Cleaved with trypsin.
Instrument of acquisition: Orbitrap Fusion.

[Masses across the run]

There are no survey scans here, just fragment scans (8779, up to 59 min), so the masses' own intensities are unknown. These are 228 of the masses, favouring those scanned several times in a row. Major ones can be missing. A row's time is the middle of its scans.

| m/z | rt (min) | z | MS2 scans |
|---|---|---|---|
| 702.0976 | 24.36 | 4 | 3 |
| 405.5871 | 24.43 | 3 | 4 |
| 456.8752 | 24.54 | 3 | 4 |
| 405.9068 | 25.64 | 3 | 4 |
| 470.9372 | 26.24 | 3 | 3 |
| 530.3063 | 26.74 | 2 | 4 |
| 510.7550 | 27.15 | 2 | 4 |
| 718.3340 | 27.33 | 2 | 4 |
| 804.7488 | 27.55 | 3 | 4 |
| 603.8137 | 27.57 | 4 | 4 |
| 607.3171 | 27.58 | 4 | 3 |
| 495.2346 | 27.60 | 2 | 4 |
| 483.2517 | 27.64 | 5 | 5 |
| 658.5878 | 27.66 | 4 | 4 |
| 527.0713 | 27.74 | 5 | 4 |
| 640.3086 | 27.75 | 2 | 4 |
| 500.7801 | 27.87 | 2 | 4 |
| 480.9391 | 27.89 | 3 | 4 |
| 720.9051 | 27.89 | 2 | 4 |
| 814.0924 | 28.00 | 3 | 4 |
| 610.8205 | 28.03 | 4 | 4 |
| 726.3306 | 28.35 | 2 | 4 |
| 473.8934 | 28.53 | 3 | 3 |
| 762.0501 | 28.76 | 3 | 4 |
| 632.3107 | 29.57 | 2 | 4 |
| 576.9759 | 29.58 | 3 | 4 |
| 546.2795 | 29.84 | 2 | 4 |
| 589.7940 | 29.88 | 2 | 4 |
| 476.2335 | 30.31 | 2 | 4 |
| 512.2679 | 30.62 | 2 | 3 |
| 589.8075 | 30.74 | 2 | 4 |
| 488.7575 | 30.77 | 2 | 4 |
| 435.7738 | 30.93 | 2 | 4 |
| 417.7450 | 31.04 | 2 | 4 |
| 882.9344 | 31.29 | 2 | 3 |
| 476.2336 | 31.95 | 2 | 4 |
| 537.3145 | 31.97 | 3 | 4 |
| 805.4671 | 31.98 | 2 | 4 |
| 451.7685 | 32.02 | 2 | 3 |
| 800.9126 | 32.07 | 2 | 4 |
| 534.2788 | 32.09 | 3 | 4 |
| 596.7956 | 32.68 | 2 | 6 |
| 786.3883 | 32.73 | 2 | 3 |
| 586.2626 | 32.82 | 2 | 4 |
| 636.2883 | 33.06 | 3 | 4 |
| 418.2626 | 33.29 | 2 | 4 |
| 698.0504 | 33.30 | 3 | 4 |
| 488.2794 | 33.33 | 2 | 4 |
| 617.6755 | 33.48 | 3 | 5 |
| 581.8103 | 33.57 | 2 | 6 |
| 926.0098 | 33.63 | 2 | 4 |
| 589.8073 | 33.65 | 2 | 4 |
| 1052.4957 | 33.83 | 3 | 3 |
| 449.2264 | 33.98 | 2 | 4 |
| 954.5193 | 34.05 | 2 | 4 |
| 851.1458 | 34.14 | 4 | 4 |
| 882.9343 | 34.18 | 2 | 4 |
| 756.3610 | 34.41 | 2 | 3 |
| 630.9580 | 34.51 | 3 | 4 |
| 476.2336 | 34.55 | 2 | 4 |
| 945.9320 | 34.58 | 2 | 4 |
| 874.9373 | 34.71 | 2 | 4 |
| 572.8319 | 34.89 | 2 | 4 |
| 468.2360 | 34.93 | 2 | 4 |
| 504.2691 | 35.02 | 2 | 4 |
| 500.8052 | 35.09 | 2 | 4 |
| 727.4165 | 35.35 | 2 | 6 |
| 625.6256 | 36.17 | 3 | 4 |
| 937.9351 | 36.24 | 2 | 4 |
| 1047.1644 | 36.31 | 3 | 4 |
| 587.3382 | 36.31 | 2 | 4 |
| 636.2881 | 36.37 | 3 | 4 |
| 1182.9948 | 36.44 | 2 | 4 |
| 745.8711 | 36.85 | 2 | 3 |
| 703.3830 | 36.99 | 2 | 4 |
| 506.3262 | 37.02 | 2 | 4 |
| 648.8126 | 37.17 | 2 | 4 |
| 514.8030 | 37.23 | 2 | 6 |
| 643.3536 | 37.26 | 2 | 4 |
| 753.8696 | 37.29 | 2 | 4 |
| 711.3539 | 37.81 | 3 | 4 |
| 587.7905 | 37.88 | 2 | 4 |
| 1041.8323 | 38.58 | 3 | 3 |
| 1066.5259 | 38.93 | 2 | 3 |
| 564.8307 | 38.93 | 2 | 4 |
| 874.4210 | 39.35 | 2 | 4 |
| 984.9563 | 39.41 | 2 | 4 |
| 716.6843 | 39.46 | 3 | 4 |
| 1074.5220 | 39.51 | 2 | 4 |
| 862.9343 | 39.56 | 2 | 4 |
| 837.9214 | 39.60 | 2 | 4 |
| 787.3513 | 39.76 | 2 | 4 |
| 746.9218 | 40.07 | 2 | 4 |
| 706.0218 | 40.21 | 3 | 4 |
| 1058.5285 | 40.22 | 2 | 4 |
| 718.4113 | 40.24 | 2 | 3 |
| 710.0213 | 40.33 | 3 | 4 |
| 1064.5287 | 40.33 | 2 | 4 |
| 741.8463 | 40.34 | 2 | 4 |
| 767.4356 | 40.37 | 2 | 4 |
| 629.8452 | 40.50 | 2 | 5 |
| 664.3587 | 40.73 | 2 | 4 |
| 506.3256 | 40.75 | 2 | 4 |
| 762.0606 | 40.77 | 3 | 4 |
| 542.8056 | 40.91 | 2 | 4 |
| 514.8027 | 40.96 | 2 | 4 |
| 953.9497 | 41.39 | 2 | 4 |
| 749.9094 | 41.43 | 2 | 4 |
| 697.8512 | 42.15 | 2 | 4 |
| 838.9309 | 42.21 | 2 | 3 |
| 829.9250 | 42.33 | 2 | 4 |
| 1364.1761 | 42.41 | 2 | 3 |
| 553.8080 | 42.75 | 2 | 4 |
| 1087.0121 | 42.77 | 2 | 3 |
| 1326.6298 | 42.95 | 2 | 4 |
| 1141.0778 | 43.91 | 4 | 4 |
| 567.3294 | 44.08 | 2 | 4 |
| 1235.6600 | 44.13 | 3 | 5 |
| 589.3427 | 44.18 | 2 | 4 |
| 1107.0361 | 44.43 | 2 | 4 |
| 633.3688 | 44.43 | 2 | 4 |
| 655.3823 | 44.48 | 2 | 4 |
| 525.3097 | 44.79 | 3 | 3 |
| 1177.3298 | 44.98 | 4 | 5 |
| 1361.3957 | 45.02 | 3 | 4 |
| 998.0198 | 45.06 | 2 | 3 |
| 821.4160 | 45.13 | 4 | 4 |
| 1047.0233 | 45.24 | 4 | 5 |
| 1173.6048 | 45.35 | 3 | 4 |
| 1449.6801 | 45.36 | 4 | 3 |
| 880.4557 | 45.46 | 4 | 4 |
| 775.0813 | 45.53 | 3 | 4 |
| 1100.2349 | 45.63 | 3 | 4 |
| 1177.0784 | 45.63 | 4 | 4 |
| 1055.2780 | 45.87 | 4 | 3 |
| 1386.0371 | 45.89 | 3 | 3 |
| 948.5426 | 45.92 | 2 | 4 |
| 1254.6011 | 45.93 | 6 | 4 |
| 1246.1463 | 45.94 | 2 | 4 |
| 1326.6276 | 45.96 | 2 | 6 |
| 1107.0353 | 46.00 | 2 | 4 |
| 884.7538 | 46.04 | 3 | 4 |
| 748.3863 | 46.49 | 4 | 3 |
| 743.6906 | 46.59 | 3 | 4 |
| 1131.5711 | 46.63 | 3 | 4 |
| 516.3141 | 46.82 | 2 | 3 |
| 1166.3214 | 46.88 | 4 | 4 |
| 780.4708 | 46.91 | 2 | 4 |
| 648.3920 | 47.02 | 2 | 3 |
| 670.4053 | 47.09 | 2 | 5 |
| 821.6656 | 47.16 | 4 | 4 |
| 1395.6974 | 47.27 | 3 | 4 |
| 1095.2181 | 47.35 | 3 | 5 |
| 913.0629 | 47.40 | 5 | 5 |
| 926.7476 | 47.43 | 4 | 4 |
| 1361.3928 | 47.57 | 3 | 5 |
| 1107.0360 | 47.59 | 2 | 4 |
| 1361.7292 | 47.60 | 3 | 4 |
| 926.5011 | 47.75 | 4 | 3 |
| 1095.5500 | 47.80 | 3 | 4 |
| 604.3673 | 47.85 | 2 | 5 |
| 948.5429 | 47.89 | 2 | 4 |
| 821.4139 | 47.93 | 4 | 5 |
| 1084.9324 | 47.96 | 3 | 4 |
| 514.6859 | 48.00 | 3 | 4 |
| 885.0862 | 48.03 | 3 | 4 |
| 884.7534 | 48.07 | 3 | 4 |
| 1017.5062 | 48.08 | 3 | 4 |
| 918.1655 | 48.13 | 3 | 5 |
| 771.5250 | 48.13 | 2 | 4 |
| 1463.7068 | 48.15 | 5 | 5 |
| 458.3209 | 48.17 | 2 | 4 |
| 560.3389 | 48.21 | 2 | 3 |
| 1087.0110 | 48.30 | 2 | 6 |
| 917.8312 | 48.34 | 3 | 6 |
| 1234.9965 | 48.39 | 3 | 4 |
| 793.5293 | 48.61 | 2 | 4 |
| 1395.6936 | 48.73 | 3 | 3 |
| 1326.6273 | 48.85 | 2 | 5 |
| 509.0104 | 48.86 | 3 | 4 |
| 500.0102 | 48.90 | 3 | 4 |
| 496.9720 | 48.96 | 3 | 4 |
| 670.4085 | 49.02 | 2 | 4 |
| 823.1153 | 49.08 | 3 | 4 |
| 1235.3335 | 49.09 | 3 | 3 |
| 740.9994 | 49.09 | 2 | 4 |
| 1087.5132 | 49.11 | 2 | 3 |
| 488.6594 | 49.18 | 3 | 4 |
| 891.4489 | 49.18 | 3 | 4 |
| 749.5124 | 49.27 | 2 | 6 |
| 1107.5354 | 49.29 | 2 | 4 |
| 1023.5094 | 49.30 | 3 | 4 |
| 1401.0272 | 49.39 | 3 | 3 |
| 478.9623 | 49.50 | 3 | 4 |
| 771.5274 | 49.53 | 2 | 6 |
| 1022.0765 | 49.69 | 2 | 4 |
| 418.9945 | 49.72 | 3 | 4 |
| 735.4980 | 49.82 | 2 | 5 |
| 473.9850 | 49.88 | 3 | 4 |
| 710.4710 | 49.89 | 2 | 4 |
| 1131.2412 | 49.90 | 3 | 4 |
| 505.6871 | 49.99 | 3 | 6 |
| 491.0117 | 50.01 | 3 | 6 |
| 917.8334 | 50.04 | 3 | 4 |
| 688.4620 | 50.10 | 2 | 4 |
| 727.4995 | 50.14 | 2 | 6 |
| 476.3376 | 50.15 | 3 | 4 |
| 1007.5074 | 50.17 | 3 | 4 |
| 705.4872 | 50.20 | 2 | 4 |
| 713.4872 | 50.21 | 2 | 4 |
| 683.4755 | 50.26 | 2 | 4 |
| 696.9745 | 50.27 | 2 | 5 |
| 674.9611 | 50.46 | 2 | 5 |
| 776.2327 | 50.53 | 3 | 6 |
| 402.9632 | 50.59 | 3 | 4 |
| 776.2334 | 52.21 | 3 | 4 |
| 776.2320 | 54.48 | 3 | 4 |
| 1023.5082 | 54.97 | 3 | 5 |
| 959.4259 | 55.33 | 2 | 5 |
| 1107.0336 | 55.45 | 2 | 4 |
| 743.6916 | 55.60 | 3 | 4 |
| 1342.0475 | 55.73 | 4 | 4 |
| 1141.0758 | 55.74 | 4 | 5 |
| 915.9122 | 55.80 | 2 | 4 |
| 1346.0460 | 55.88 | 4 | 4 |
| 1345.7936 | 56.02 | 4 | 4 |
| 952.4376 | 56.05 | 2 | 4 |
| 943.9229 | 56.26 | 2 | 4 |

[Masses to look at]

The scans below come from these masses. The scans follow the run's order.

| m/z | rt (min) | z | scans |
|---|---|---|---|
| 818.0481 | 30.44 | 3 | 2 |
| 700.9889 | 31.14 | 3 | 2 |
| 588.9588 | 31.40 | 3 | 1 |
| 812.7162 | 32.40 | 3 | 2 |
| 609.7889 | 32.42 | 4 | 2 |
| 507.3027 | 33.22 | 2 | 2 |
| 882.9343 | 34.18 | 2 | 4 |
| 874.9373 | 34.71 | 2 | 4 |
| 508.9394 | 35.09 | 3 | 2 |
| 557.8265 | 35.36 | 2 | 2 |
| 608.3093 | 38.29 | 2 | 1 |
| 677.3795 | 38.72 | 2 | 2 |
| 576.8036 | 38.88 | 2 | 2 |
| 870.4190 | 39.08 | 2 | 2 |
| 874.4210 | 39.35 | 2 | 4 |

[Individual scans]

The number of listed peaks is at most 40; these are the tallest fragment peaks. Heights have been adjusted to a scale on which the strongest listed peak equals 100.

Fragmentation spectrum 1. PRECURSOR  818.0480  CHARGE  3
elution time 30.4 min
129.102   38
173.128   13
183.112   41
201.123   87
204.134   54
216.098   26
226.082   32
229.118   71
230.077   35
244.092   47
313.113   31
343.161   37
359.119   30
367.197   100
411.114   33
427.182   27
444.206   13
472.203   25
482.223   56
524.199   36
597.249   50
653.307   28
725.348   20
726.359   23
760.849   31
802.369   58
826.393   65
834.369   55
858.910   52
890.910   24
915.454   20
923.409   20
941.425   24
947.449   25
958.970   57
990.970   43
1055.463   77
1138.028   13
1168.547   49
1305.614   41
Putative peptide: LDNESLIM[Oxidation]SQHLNDTKDDYGK
Estimated confidence: confident, 99%
Fragment matches:
129.102 y1-H2O
201.123 a2
204.134 y2
216.098 internal SQ
226.082 internal NE-H2O
229.118 b2
230.077 internal DN
244.092 internal NE
343.161 b3
359.119 internal DNE
367.197 y3
444.206 a4
472.203 b4
482.223 y4
597.249 y5
653.307 y11++
725.348 y6
760.849 y13++
802.369 y14-CH4SO++
826.393 y7
834.369 y14++
858.910 y15-CH4SO++
890.910 y15++
915.454 y16-CH4SO++
923.409 y8-H2O
941.425 y8
947.449 y16++
958.970 y17-CH4SO++
990.970 y17++
1055.463 y9
1168.547 y10
1305.614 y11

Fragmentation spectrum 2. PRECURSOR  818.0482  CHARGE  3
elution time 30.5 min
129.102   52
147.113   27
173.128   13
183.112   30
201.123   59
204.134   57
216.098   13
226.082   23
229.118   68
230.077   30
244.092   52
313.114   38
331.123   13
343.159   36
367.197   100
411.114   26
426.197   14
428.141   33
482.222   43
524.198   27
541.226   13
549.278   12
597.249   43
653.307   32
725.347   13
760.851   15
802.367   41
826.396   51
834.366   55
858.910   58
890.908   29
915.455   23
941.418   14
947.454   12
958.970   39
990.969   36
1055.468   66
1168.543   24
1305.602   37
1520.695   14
The same precursor as scan 1 and at about the same time. The peaks in common include scan 1's y10, y11, y11++, y13++, y14++, y15++, y16++ and y17++.
Putative peptide: LDNESLIM[Oxidation]SQHLNDTKDDYGK
Estimated confidence: confident, 99%
Fragment matches:
129.102 y1-H2O
147.113 y1
201.123 a2
204.134 y2
216.098 internal SQ
226.082 internal NE-H2O
229.118 b2
230.077 internal DN
244.092 internal NE
313.114 internal NES-H2O
331.123 internal NES
343.159 b3
367.197 y3
482.222 y4
541.226 b5-H2O
597.249 y5
653.307 y11++
725.347 y6
760.851 y13++
802.367 y14-CH4SO++
826.396 y7
834.366 y14++
858.910 y15-CH4SO++
890.908 y15++
915.455 y16-CH4SO++
941.418 y8
947.454 y16++
958.970 y17-CH4SO++
990.969 y17++
1055.468 y9
1168.543 y10
1305.602 y11
1520.695 y13

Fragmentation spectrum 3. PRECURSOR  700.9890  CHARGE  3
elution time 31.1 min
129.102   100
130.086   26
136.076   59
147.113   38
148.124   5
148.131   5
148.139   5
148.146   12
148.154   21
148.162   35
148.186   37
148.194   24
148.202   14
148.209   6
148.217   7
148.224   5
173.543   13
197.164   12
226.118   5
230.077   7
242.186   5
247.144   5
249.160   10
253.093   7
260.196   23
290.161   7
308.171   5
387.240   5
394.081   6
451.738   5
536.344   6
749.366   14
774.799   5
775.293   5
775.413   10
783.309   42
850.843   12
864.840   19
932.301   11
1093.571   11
Putative peptide: KLYNDGYDDDNHDYIIK
Estimated confidence: probable, 90%
Fragment matches:
129.102 y1-H2O
130.086 y1-NH3
136.076 immonium Y
147.113 y1
242.186 b2
260.196 y2
387.240 b3-H2O
451.738 y7++
536.344 y4
774.799 b13-NH3++
783.309 b13++
864.840 b14++

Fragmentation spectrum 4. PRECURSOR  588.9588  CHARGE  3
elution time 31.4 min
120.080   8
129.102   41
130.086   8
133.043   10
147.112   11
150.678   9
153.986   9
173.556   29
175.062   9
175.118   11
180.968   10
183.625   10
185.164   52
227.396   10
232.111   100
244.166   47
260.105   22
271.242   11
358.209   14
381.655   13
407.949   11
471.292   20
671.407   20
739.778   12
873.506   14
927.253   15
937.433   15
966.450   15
Putative peptide: C[Carbamidomethyl]VVSM[Oxidation]QGNTTSIINPK
Estimated confidence: probable, 90%
Fragment matches:
129.102 y1-H2O
130.086 y1-NH3
133.043 a1
147.112 y1
232.111 a2
244.166 y2
260.105 b2
358.209 y3
471.292 y4
671.407 y6
873.506 y8

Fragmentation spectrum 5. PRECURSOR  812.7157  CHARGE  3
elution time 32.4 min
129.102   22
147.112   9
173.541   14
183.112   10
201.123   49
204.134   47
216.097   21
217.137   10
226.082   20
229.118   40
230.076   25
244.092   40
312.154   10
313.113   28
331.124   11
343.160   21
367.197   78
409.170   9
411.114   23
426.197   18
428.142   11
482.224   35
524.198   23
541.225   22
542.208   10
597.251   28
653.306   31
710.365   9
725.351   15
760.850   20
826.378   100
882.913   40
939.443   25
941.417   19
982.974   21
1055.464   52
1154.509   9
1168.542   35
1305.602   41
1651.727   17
Relative to scan 1, this peptide measures about 16.00 Da lighter. Recurring here: that scan's y5, y6, y8, y9, y10, y11, y11++ and y13++. Shifted by that mass, divided by the ion's charge: scan 1's y15++ to 882.913, y17++ to 982.974.
Putative peptide: LDNESLIMSQHLNDTKDDYGK
Estimated confidence: confident, 99%
Fragment matches:
129.102 y1-H2O
147.112 y1
201.123 a2
204.134 y2
216.097 internal SQ
226.082 internal NE-H2O
229.118 b2
230.076 internal DN
244.092 internal NE
313.113 internal NES-H2O
331.124 internal NES
343.160 b3
367.197 y3
482.224 y4
541.225 b5-H2O
542.208 b5-NH3
597.251 y5
653.306 y11++
725.351 y6
760.850 y13++
882.913 y15++
941.417 y8
982.974 y17++
1055.464 y9
1168.542 y10
1305.602 y11
1651.727 y14

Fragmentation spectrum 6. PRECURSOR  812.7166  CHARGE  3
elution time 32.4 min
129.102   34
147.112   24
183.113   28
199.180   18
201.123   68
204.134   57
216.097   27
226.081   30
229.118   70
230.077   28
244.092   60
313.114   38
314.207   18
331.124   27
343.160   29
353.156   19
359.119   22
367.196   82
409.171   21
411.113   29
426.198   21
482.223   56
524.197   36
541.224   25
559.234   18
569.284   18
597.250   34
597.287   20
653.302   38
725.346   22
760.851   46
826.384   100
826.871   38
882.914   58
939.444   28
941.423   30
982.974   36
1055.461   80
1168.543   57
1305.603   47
The same precursor as scan 5 and at about the same time. The peaks in common include scan 5's y8, y9, y10, y11, y11++, y13++, y15++ and y17++.
Putative peptide: LDNESLIMSQHLNDTKDDYGK
Estimated confidence: confident, 99%
Fragment matches:
129.102 y1-H2O
147.112 y1
201.123 a2
204.134 y2
216.097 internal SQ
226.081 internal NE-H2O
229.118 b2
230.077 internal DN
244.092 internal NE
313.114 internal NES-H2O
314.207 internal SLI
331.124 internal NES
343.160 b3
353.156 internal SQH
359.119 internal DNE
367.196 y3
482.223 y4
541.224 b5-H2O
559.234 b5
597.250 y5
653.302 y11++
725.346 y6
760.851 y13++
882.914 y15++
941.423 y8
982.974 y17++
1055.461 y9
1168.543 y10
1305.603 y11

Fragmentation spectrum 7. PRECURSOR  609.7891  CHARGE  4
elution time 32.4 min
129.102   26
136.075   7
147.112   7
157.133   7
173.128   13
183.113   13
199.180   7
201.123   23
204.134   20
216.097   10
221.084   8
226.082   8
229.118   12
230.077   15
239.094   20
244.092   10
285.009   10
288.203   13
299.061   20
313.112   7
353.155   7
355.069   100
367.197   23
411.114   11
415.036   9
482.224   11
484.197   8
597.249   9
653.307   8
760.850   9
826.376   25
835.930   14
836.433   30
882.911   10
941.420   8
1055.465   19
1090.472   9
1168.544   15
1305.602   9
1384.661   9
Same neutral mass as scan 6, in a different charge state and at about the same time. The peaks in common include that scan's y5, y8, y9, y10, y11, y11++, y13++ and y15++.
Putative peptide: LDNESLIMSQHLNDTKDDYGK
Estimated confidence: confident, 99%
Fragment matches:
129.102 y1-H2O
136.075 immonium Y
147.112 y1
201.123 a2
204.134 y2
229.118 b2
353.155 internal SQH
367.197 y3
482.224 y4
484.197 internal MSQH
597.249 y5
653.307 y11++
760.850 y13++
826.376 y14++
882.911 y15++
941.420 y8
1055.465 y9
1168.544 y10
1305.602 y11

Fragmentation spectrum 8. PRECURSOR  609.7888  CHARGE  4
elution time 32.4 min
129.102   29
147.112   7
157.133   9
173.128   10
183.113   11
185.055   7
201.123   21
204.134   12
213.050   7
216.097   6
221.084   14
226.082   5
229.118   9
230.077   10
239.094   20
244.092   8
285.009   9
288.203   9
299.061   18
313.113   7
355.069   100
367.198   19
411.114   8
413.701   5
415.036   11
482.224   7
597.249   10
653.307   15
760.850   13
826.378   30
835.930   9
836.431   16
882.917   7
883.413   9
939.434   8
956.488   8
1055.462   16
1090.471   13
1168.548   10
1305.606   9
The same neutral mass as scan 5, at another charge and at about the same time. Shared peaks include that scan's y4, y5, y9, y10, y11, y11++, y13++ and y15++.
Putative peptide: LDNESLIMSQHLNDTKDDYGK
Estimated confidence: confident, 99%
Fragment matches:
129.102 y1-H2O
147.112 y1
201.123 a2
204.134 y2
229.118 b2
367.198 y3
413.701 y7++
482.224 y4
597.249 y5
653.307 y11++
760.850 y13++
882.917 y15++
883.413 y15++ isotope
1055.462 y9
1168.548 y10
1305.606 y11

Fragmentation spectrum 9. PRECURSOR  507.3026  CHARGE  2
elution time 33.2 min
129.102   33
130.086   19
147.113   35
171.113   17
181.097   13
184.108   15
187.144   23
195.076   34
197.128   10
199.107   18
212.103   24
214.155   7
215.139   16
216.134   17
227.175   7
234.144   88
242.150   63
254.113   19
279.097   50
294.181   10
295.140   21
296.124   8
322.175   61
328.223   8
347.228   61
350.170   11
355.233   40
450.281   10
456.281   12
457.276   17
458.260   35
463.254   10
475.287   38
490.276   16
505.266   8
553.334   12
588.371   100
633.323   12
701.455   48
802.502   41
Putative peptide: NPTILQISK
Estimated confidence: confident, 99%
Fragment matches:
129.102 y1-H2O
130.086 y1-NH3
147.113 y1
171.113 internal PT-CO
181.097 internal PT-H2O
184.108 a2
187.144 internal TI-CO
195.076 b2-NH3
197.128 internal TI-H2O
199.107 internal PT
212.103 b2
214.155 internal LQ-CO
215.139 internal TI
216.134 y2-H2O
227.175 internal IL
234.144 y2
242.150 internal LQ
295.140 b3-H2O
296.124 b3-NH3
328.223 internal TIL
347.228 y3
355.233 internal ILQ
450.281 y8++
456.281 internal TILQ
457.276 y4-H2O
458.260 y4-NH3
475.287 y4
553.334 internal PTILQ
588.371 y5
701.455 y6
802.502 y7

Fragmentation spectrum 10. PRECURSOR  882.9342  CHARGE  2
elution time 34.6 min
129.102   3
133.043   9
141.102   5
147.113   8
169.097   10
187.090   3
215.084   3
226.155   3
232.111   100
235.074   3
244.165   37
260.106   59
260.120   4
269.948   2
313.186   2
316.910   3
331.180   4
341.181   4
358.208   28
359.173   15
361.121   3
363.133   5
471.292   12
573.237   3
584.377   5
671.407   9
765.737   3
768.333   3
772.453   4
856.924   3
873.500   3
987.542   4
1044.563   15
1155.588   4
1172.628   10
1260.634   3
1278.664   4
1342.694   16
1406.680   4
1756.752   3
The same neutral mass as scan 4, in a different charge state, but 3 min later. Shared peaks include scan 4's b2, y1, y2, y3, y4, y6 and y8.
Putative peptide: C[Carbamidomethyl]VVSM[Oxidation]QGNTTSIINPK
Estimated confidence: confident, 99%
Fragment matches:
129.102 y1-H2O
133.043 a1
147.113 y1
226.155 y2-H2O
232.111 a2
235.074 internal SM[Oxidation]
244.165 y2
260.106 b2
331.180 a3
341.181 y3-NH3
358.208 y3
359.173 b3
363.133 internal SM[Oxidation]Q
471.292 y4
584.377 y5
671.407 y6
772.453 y7
873.500 y8
987.542 y9
1044.563 y10
1155.588 y11-NH3
1172.628 y11
1342.694 y13-CH4SO
1406.680 y13

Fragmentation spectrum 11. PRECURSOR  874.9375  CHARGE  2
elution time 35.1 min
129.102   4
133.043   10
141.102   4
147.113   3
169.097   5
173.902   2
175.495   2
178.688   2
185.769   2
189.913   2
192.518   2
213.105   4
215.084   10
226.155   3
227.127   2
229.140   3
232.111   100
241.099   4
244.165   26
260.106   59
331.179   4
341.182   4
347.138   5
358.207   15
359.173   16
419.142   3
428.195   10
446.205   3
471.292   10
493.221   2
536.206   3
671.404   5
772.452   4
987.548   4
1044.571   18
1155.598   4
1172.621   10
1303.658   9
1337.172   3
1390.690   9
Compared with scan 10, the neutral mass is about 15.99 Da lighter. Recurring here: that scan's y2, y3, y4, y6, y7, y9, y10 and y11. Moved by the same mass: that scan's y13 to 1390.690.
Putative peptide: C[Carbamidomethyl]VVSMQGNTTSIINPK
Estimated confidence: confident, 99%
Fragment matches:
129.102 y1-H2O
133.043 a1
147.113 y1
226.155 y2-H2O
232.111 a2
244.165 y2
260.106 b2
331.179 a3
341.182 y3-NH3
347.138 internal SMQ
358.207 y3
359.173 b3
428.195 b4-H2O
446.205 b4
471.292 y4
671.404 y6
772.452 y7
987.548 y9
1044.571 y10
1155.598 y11-NH3
1172.621 y11
1303.658 y12
1390.690 y13

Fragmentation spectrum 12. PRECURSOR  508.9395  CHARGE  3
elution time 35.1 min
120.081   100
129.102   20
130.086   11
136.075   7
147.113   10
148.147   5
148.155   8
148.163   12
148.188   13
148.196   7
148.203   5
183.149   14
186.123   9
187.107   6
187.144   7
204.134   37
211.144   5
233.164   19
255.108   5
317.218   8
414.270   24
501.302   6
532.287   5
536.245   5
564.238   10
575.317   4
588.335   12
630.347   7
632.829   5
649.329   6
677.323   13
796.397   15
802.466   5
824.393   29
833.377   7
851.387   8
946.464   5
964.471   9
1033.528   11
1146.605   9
Putative peptide: FLDRYEISSPIGK
Estimated confidence: confident, 99%
Fragment matches:
120.081 immonium F
129.102 y1-H2O
130.086 y1-NH3
136.075 immonium Y
147.113 y1
183.149 internal PI-CO
186.123 y2-H2O
187.107 y2-NH3
204.134 y2
211.144 internal PI
233.164 a2
317.218 y3
414.270 y4
501.302 y5
532.287 b4
564.238 internal DRYE
575.317 y10++
588.335 y6
632.829 y11++
796.397 a6
824.393 b6

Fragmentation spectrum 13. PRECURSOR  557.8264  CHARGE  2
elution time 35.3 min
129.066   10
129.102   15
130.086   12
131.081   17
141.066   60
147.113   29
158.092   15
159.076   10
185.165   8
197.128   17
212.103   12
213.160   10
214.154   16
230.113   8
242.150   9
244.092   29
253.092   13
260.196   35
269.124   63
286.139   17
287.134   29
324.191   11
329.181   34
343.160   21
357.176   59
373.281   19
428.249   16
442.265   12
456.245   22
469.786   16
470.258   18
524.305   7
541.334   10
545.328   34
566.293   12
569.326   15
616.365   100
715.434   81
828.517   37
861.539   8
Putative peptide: GTQLVAGDLIK
Estimated confidence: confident, 99%
Fragment matches:
129.066 internal AG
129.102 y1-H2O
130.086 y1-NH3
131.081 a2
141.066 b2-H2O
147.113 y1
159.076 b2
185.165 internal LV-CO
212.103 internal TQ-H2O
213.160 internal LV
214.154 internal QL-CO
230.113 internal TQ
242.150 internal QL
244.092 internal AGD
260.196 y2
269.124 b3-H2O
286.139 internal GDL
287.134 b3
343.160 internal VAGD
357.176 internal AGDL
373.281 y3
442.265 internal TQLV
469.786 y9-H2O++
545.328 y5
616.365 y6
715.434 y7
828.517 y8

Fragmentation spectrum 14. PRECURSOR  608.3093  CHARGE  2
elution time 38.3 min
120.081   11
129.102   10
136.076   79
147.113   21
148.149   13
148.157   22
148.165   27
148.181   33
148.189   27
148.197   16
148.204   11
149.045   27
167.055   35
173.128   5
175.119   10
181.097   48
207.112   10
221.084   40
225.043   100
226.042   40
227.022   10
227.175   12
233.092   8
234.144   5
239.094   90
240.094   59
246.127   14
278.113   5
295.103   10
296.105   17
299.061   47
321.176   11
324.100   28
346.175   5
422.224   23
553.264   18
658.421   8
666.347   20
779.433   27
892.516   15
Putative peptide: YC[Carbamidomethyl]ILLMTSSK
Estimated confidence: confident, 99%
Fragment matches:
129.102 y1-H2O
136.076 immonium Y
147.113 y1
234.144 y2
296.105 a2
321.176 y3
324.100 b2
422.224 y4
553.264 y5
666.347 y6
779.433 y7
892.516 y8

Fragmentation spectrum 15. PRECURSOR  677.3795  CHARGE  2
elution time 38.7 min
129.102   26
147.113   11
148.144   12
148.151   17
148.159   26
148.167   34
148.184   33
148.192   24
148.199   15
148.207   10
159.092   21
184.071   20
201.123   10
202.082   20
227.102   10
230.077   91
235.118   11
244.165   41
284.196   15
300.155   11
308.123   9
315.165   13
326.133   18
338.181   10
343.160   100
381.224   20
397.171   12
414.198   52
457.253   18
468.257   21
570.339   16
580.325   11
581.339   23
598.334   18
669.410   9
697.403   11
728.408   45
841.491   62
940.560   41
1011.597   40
Putative peptide: NDLAVLFLSHPK
Estimated confidence: confident, 99%
Fragment matches:
129.102 y1-H2O
147.113 y1
201.123 internal LS
202.082 a2
230.077 b2
235.118 internal HP
244.165 y2
284.196 internal LAV
300.155 internal DLA
315.165 a3
326.133 b3-NH3
338.181 internal LSH
343.160 b3
381.224 y3
397.171 b4-NH3
414.198 b4
468.257 y4
581.339 y5
728.408 y6
841.491 y7
940.560 y8
1011.597 y9

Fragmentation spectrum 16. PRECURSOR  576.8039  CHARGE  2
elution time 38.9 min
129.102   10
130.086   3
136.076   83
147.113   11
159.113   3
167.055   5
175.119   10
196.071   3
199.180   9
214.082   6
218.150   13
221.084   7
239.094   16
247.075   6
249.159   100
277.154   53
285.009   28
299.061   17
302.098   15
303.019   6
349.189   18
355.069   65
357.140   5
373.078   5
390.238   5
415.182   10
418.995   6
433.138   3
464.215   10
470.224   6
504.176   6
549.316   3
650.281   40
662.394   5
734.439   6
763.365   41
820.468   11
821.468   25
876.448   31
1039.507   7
Putative peptide: LYLLGEDMAK
Estimated confidence: confident, 99%
Fragment matches:
129.102 y1-H2O
130.086 y1-NH3
136.076 immonium Y
147.113 y1
218.150 y2
247.075 internal DM
249.159 a2
277.154 b2
302.098 internal GED
349.189 y3
390.238 b3
415.182 internal LGED
433.138 internal GEDM
464.215 y4
650.281 y6
763.365 y7
876.448 y8
1039.507 y9

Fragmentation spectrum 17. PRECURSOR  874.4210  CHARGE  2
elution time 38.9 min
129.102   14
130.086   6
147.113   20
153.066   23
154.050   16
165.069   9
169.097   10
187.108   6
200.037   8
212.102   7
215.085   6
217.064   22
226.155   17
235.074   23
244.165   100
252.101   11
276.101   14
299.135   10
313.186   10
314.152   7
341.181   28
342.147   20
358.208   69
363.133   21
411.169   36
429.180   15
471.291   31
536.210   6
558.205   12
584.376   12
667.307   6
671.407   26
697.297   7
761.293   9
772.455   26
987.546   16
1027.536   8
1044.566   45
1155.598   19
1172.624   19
Relative to scan 10, the neutral mass is about 17.03 Da lighter. Recurring here: scan 10's y3, y4, y5, y6, y7, y9, y10 and y11. Shifted by that mass: scan 10's b3 to 342.147.
Putative peptide: C[Pyro-carbamidomethyl]VVSM[Oxidation]QGNTTSIINPK
Estimated confidence: likely, 70%
Fragment matches:
129.102 y1-H2O
130.086 y1-NH3
147.113 y1
169.097 internal VS-H2O
187.108 internal VS
212.102 internal NP
215.085 a2
217.064 internal SM[Oxidation]-H2O
226.155 y2-H2O
235.074 internal SM[Oxidation]
244.165 y2
276.101 internal M[Oxidation]Q
314.152 a3
341.181 y3-NH3
342.147 b3
358.208 y3
363.133 internal SM[Oxidation]Q
411.169 b4-H2O
429.180 b4
471.291 y4
558.205 b5-H2O
584.376 y5
671.407 y6
697.297 b7-CH4SO
761.293 b7
772.455 y7
987.546 y9
1027.536 y10-NH3
1044.566 y10
1155.598 y11-NH3
1172.624 y11

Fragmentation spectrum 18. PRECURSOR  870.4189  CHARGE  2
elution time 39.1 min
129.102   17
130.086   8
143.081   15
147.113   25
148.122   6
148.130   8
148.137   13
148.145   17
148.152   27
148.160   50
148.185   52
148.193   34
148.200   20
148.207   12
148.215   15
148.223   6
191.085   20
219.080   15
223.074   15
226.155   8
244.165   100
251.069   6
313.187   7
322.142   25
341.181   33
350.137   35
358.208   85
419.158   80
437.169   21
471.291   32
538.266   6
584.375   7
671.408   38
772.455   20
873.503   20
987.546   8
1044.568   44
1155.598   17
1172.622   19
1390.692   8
Compared with scan 11, the neutral mass is about 9.04 Da lighter. Shared peaks include that scan's y3, y4, y6, y7, y9, y10, y11 and y13. Moved by the same mass: that scan's b2 to 251.069, b3 to 350.137, b4 to 437.169.
Putative peptide: C[Trioxidation]VVSMQGNTTSIINPK
Estimated confidence: probable, 85%
Fragment matches:
129.102 y1-H2O
130.086 y1-NH3
147.113 y1
191.085 internal SM-CO
219.080 internal SM
223.074 a2
226.155 y2-H2O
244.165 y2
251.069 b2
322.142 a3
341.181 y3-NH3
350.137 b3
358.208 y3
419.158 b4-H2O
437.169 b4
471.291 y4
584.375 y5
671.408 y6
772.455 y7
873.503 y8
987.546 y9
1044.568 y10
1155.598 y11-NH3
1172.622 y11
1390.692 y13

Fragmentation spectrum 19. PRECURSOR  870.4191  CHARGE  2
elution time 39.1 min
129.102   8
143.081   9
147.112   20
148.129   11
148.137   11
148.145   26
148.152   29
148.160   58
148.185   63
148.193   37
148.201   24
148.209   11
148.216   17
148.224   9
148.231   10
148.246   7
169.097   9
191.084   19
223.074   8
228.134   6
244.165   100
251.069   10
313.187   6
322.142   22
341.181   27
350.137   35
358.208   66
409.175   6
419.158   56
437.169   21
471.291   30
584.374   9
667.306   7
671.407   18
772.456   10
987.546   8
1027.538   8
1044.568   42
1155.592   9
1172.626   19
Same precursor as scan 18 and at about the same time. Shared peaks include that scan's y3, y4, y5, y6, y7, y9, y10 and y11.
Putative peptide: C[Trioxidation]VVSMQGNTTSIINPK
Estimated confidence: probable, 85%
Fragment matches:
129.102 y1-H2O
147.112 y1
223.074 a2
228.134 internal IN
244.165 y2
251.069 b2
322.142 a3
341.181 y3-NH3
350.137 b3
358.208 y3
409.175 a4
419.158 b4-H2O
437.169 b4
471.291 y4
584.374 y5
671.407 y6
772.456 y7
987.546 y9
1027.538 y10-NH3
1044.568 y10
1155.592 y11-NH3
1172.626 y11

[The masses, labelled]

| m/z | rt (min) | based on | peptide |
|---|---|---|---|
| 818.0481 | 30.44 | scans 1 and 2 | LDNESLIM[Oxidation]SQHLNDTKDDYGK |
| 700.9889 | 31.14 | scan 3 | KLYNDGYDDDNHDYIIK |
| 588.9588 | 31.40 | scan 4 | C[Carbamidomethyl]VVSM[Oxidation]QGNTTSIINPK |
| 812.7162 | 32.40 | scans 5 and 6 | LDNESLIMSQHLNDTKDDYGK |
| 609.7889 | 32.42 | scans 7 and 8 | LDNESLIMSQHLNDTKDDYGK |
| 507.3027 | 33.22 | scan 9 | NPTILQISK |
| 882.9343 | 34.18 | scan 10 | C[Carbamidomethyl]VVSM[Oxidation]QGNTTSIINPK |
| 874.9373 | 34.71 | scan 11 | C[Carbamidomethyl]VVSMQGNTTSIINPK |
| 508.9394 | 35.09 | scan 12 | FLDRYEISSPIGK |
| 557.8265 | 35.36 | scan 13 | GTQLVAGDLIK |
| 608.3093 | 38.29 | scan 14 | YC[Carbamidomethyl]ILLMTSSK |
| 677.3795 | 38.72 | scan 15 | NDLAVLFLSHPK |
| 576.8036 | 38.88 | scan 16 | LYLLGEDMAK |
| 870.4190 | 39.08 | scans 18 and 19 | C[Trioxidation]VVSMQGNTTSIINPK |
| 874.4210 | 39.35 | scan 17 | C[Pyro-carbamidomethyl]VVSM[Oxidation]QGNTTSIINPK (uncertain) |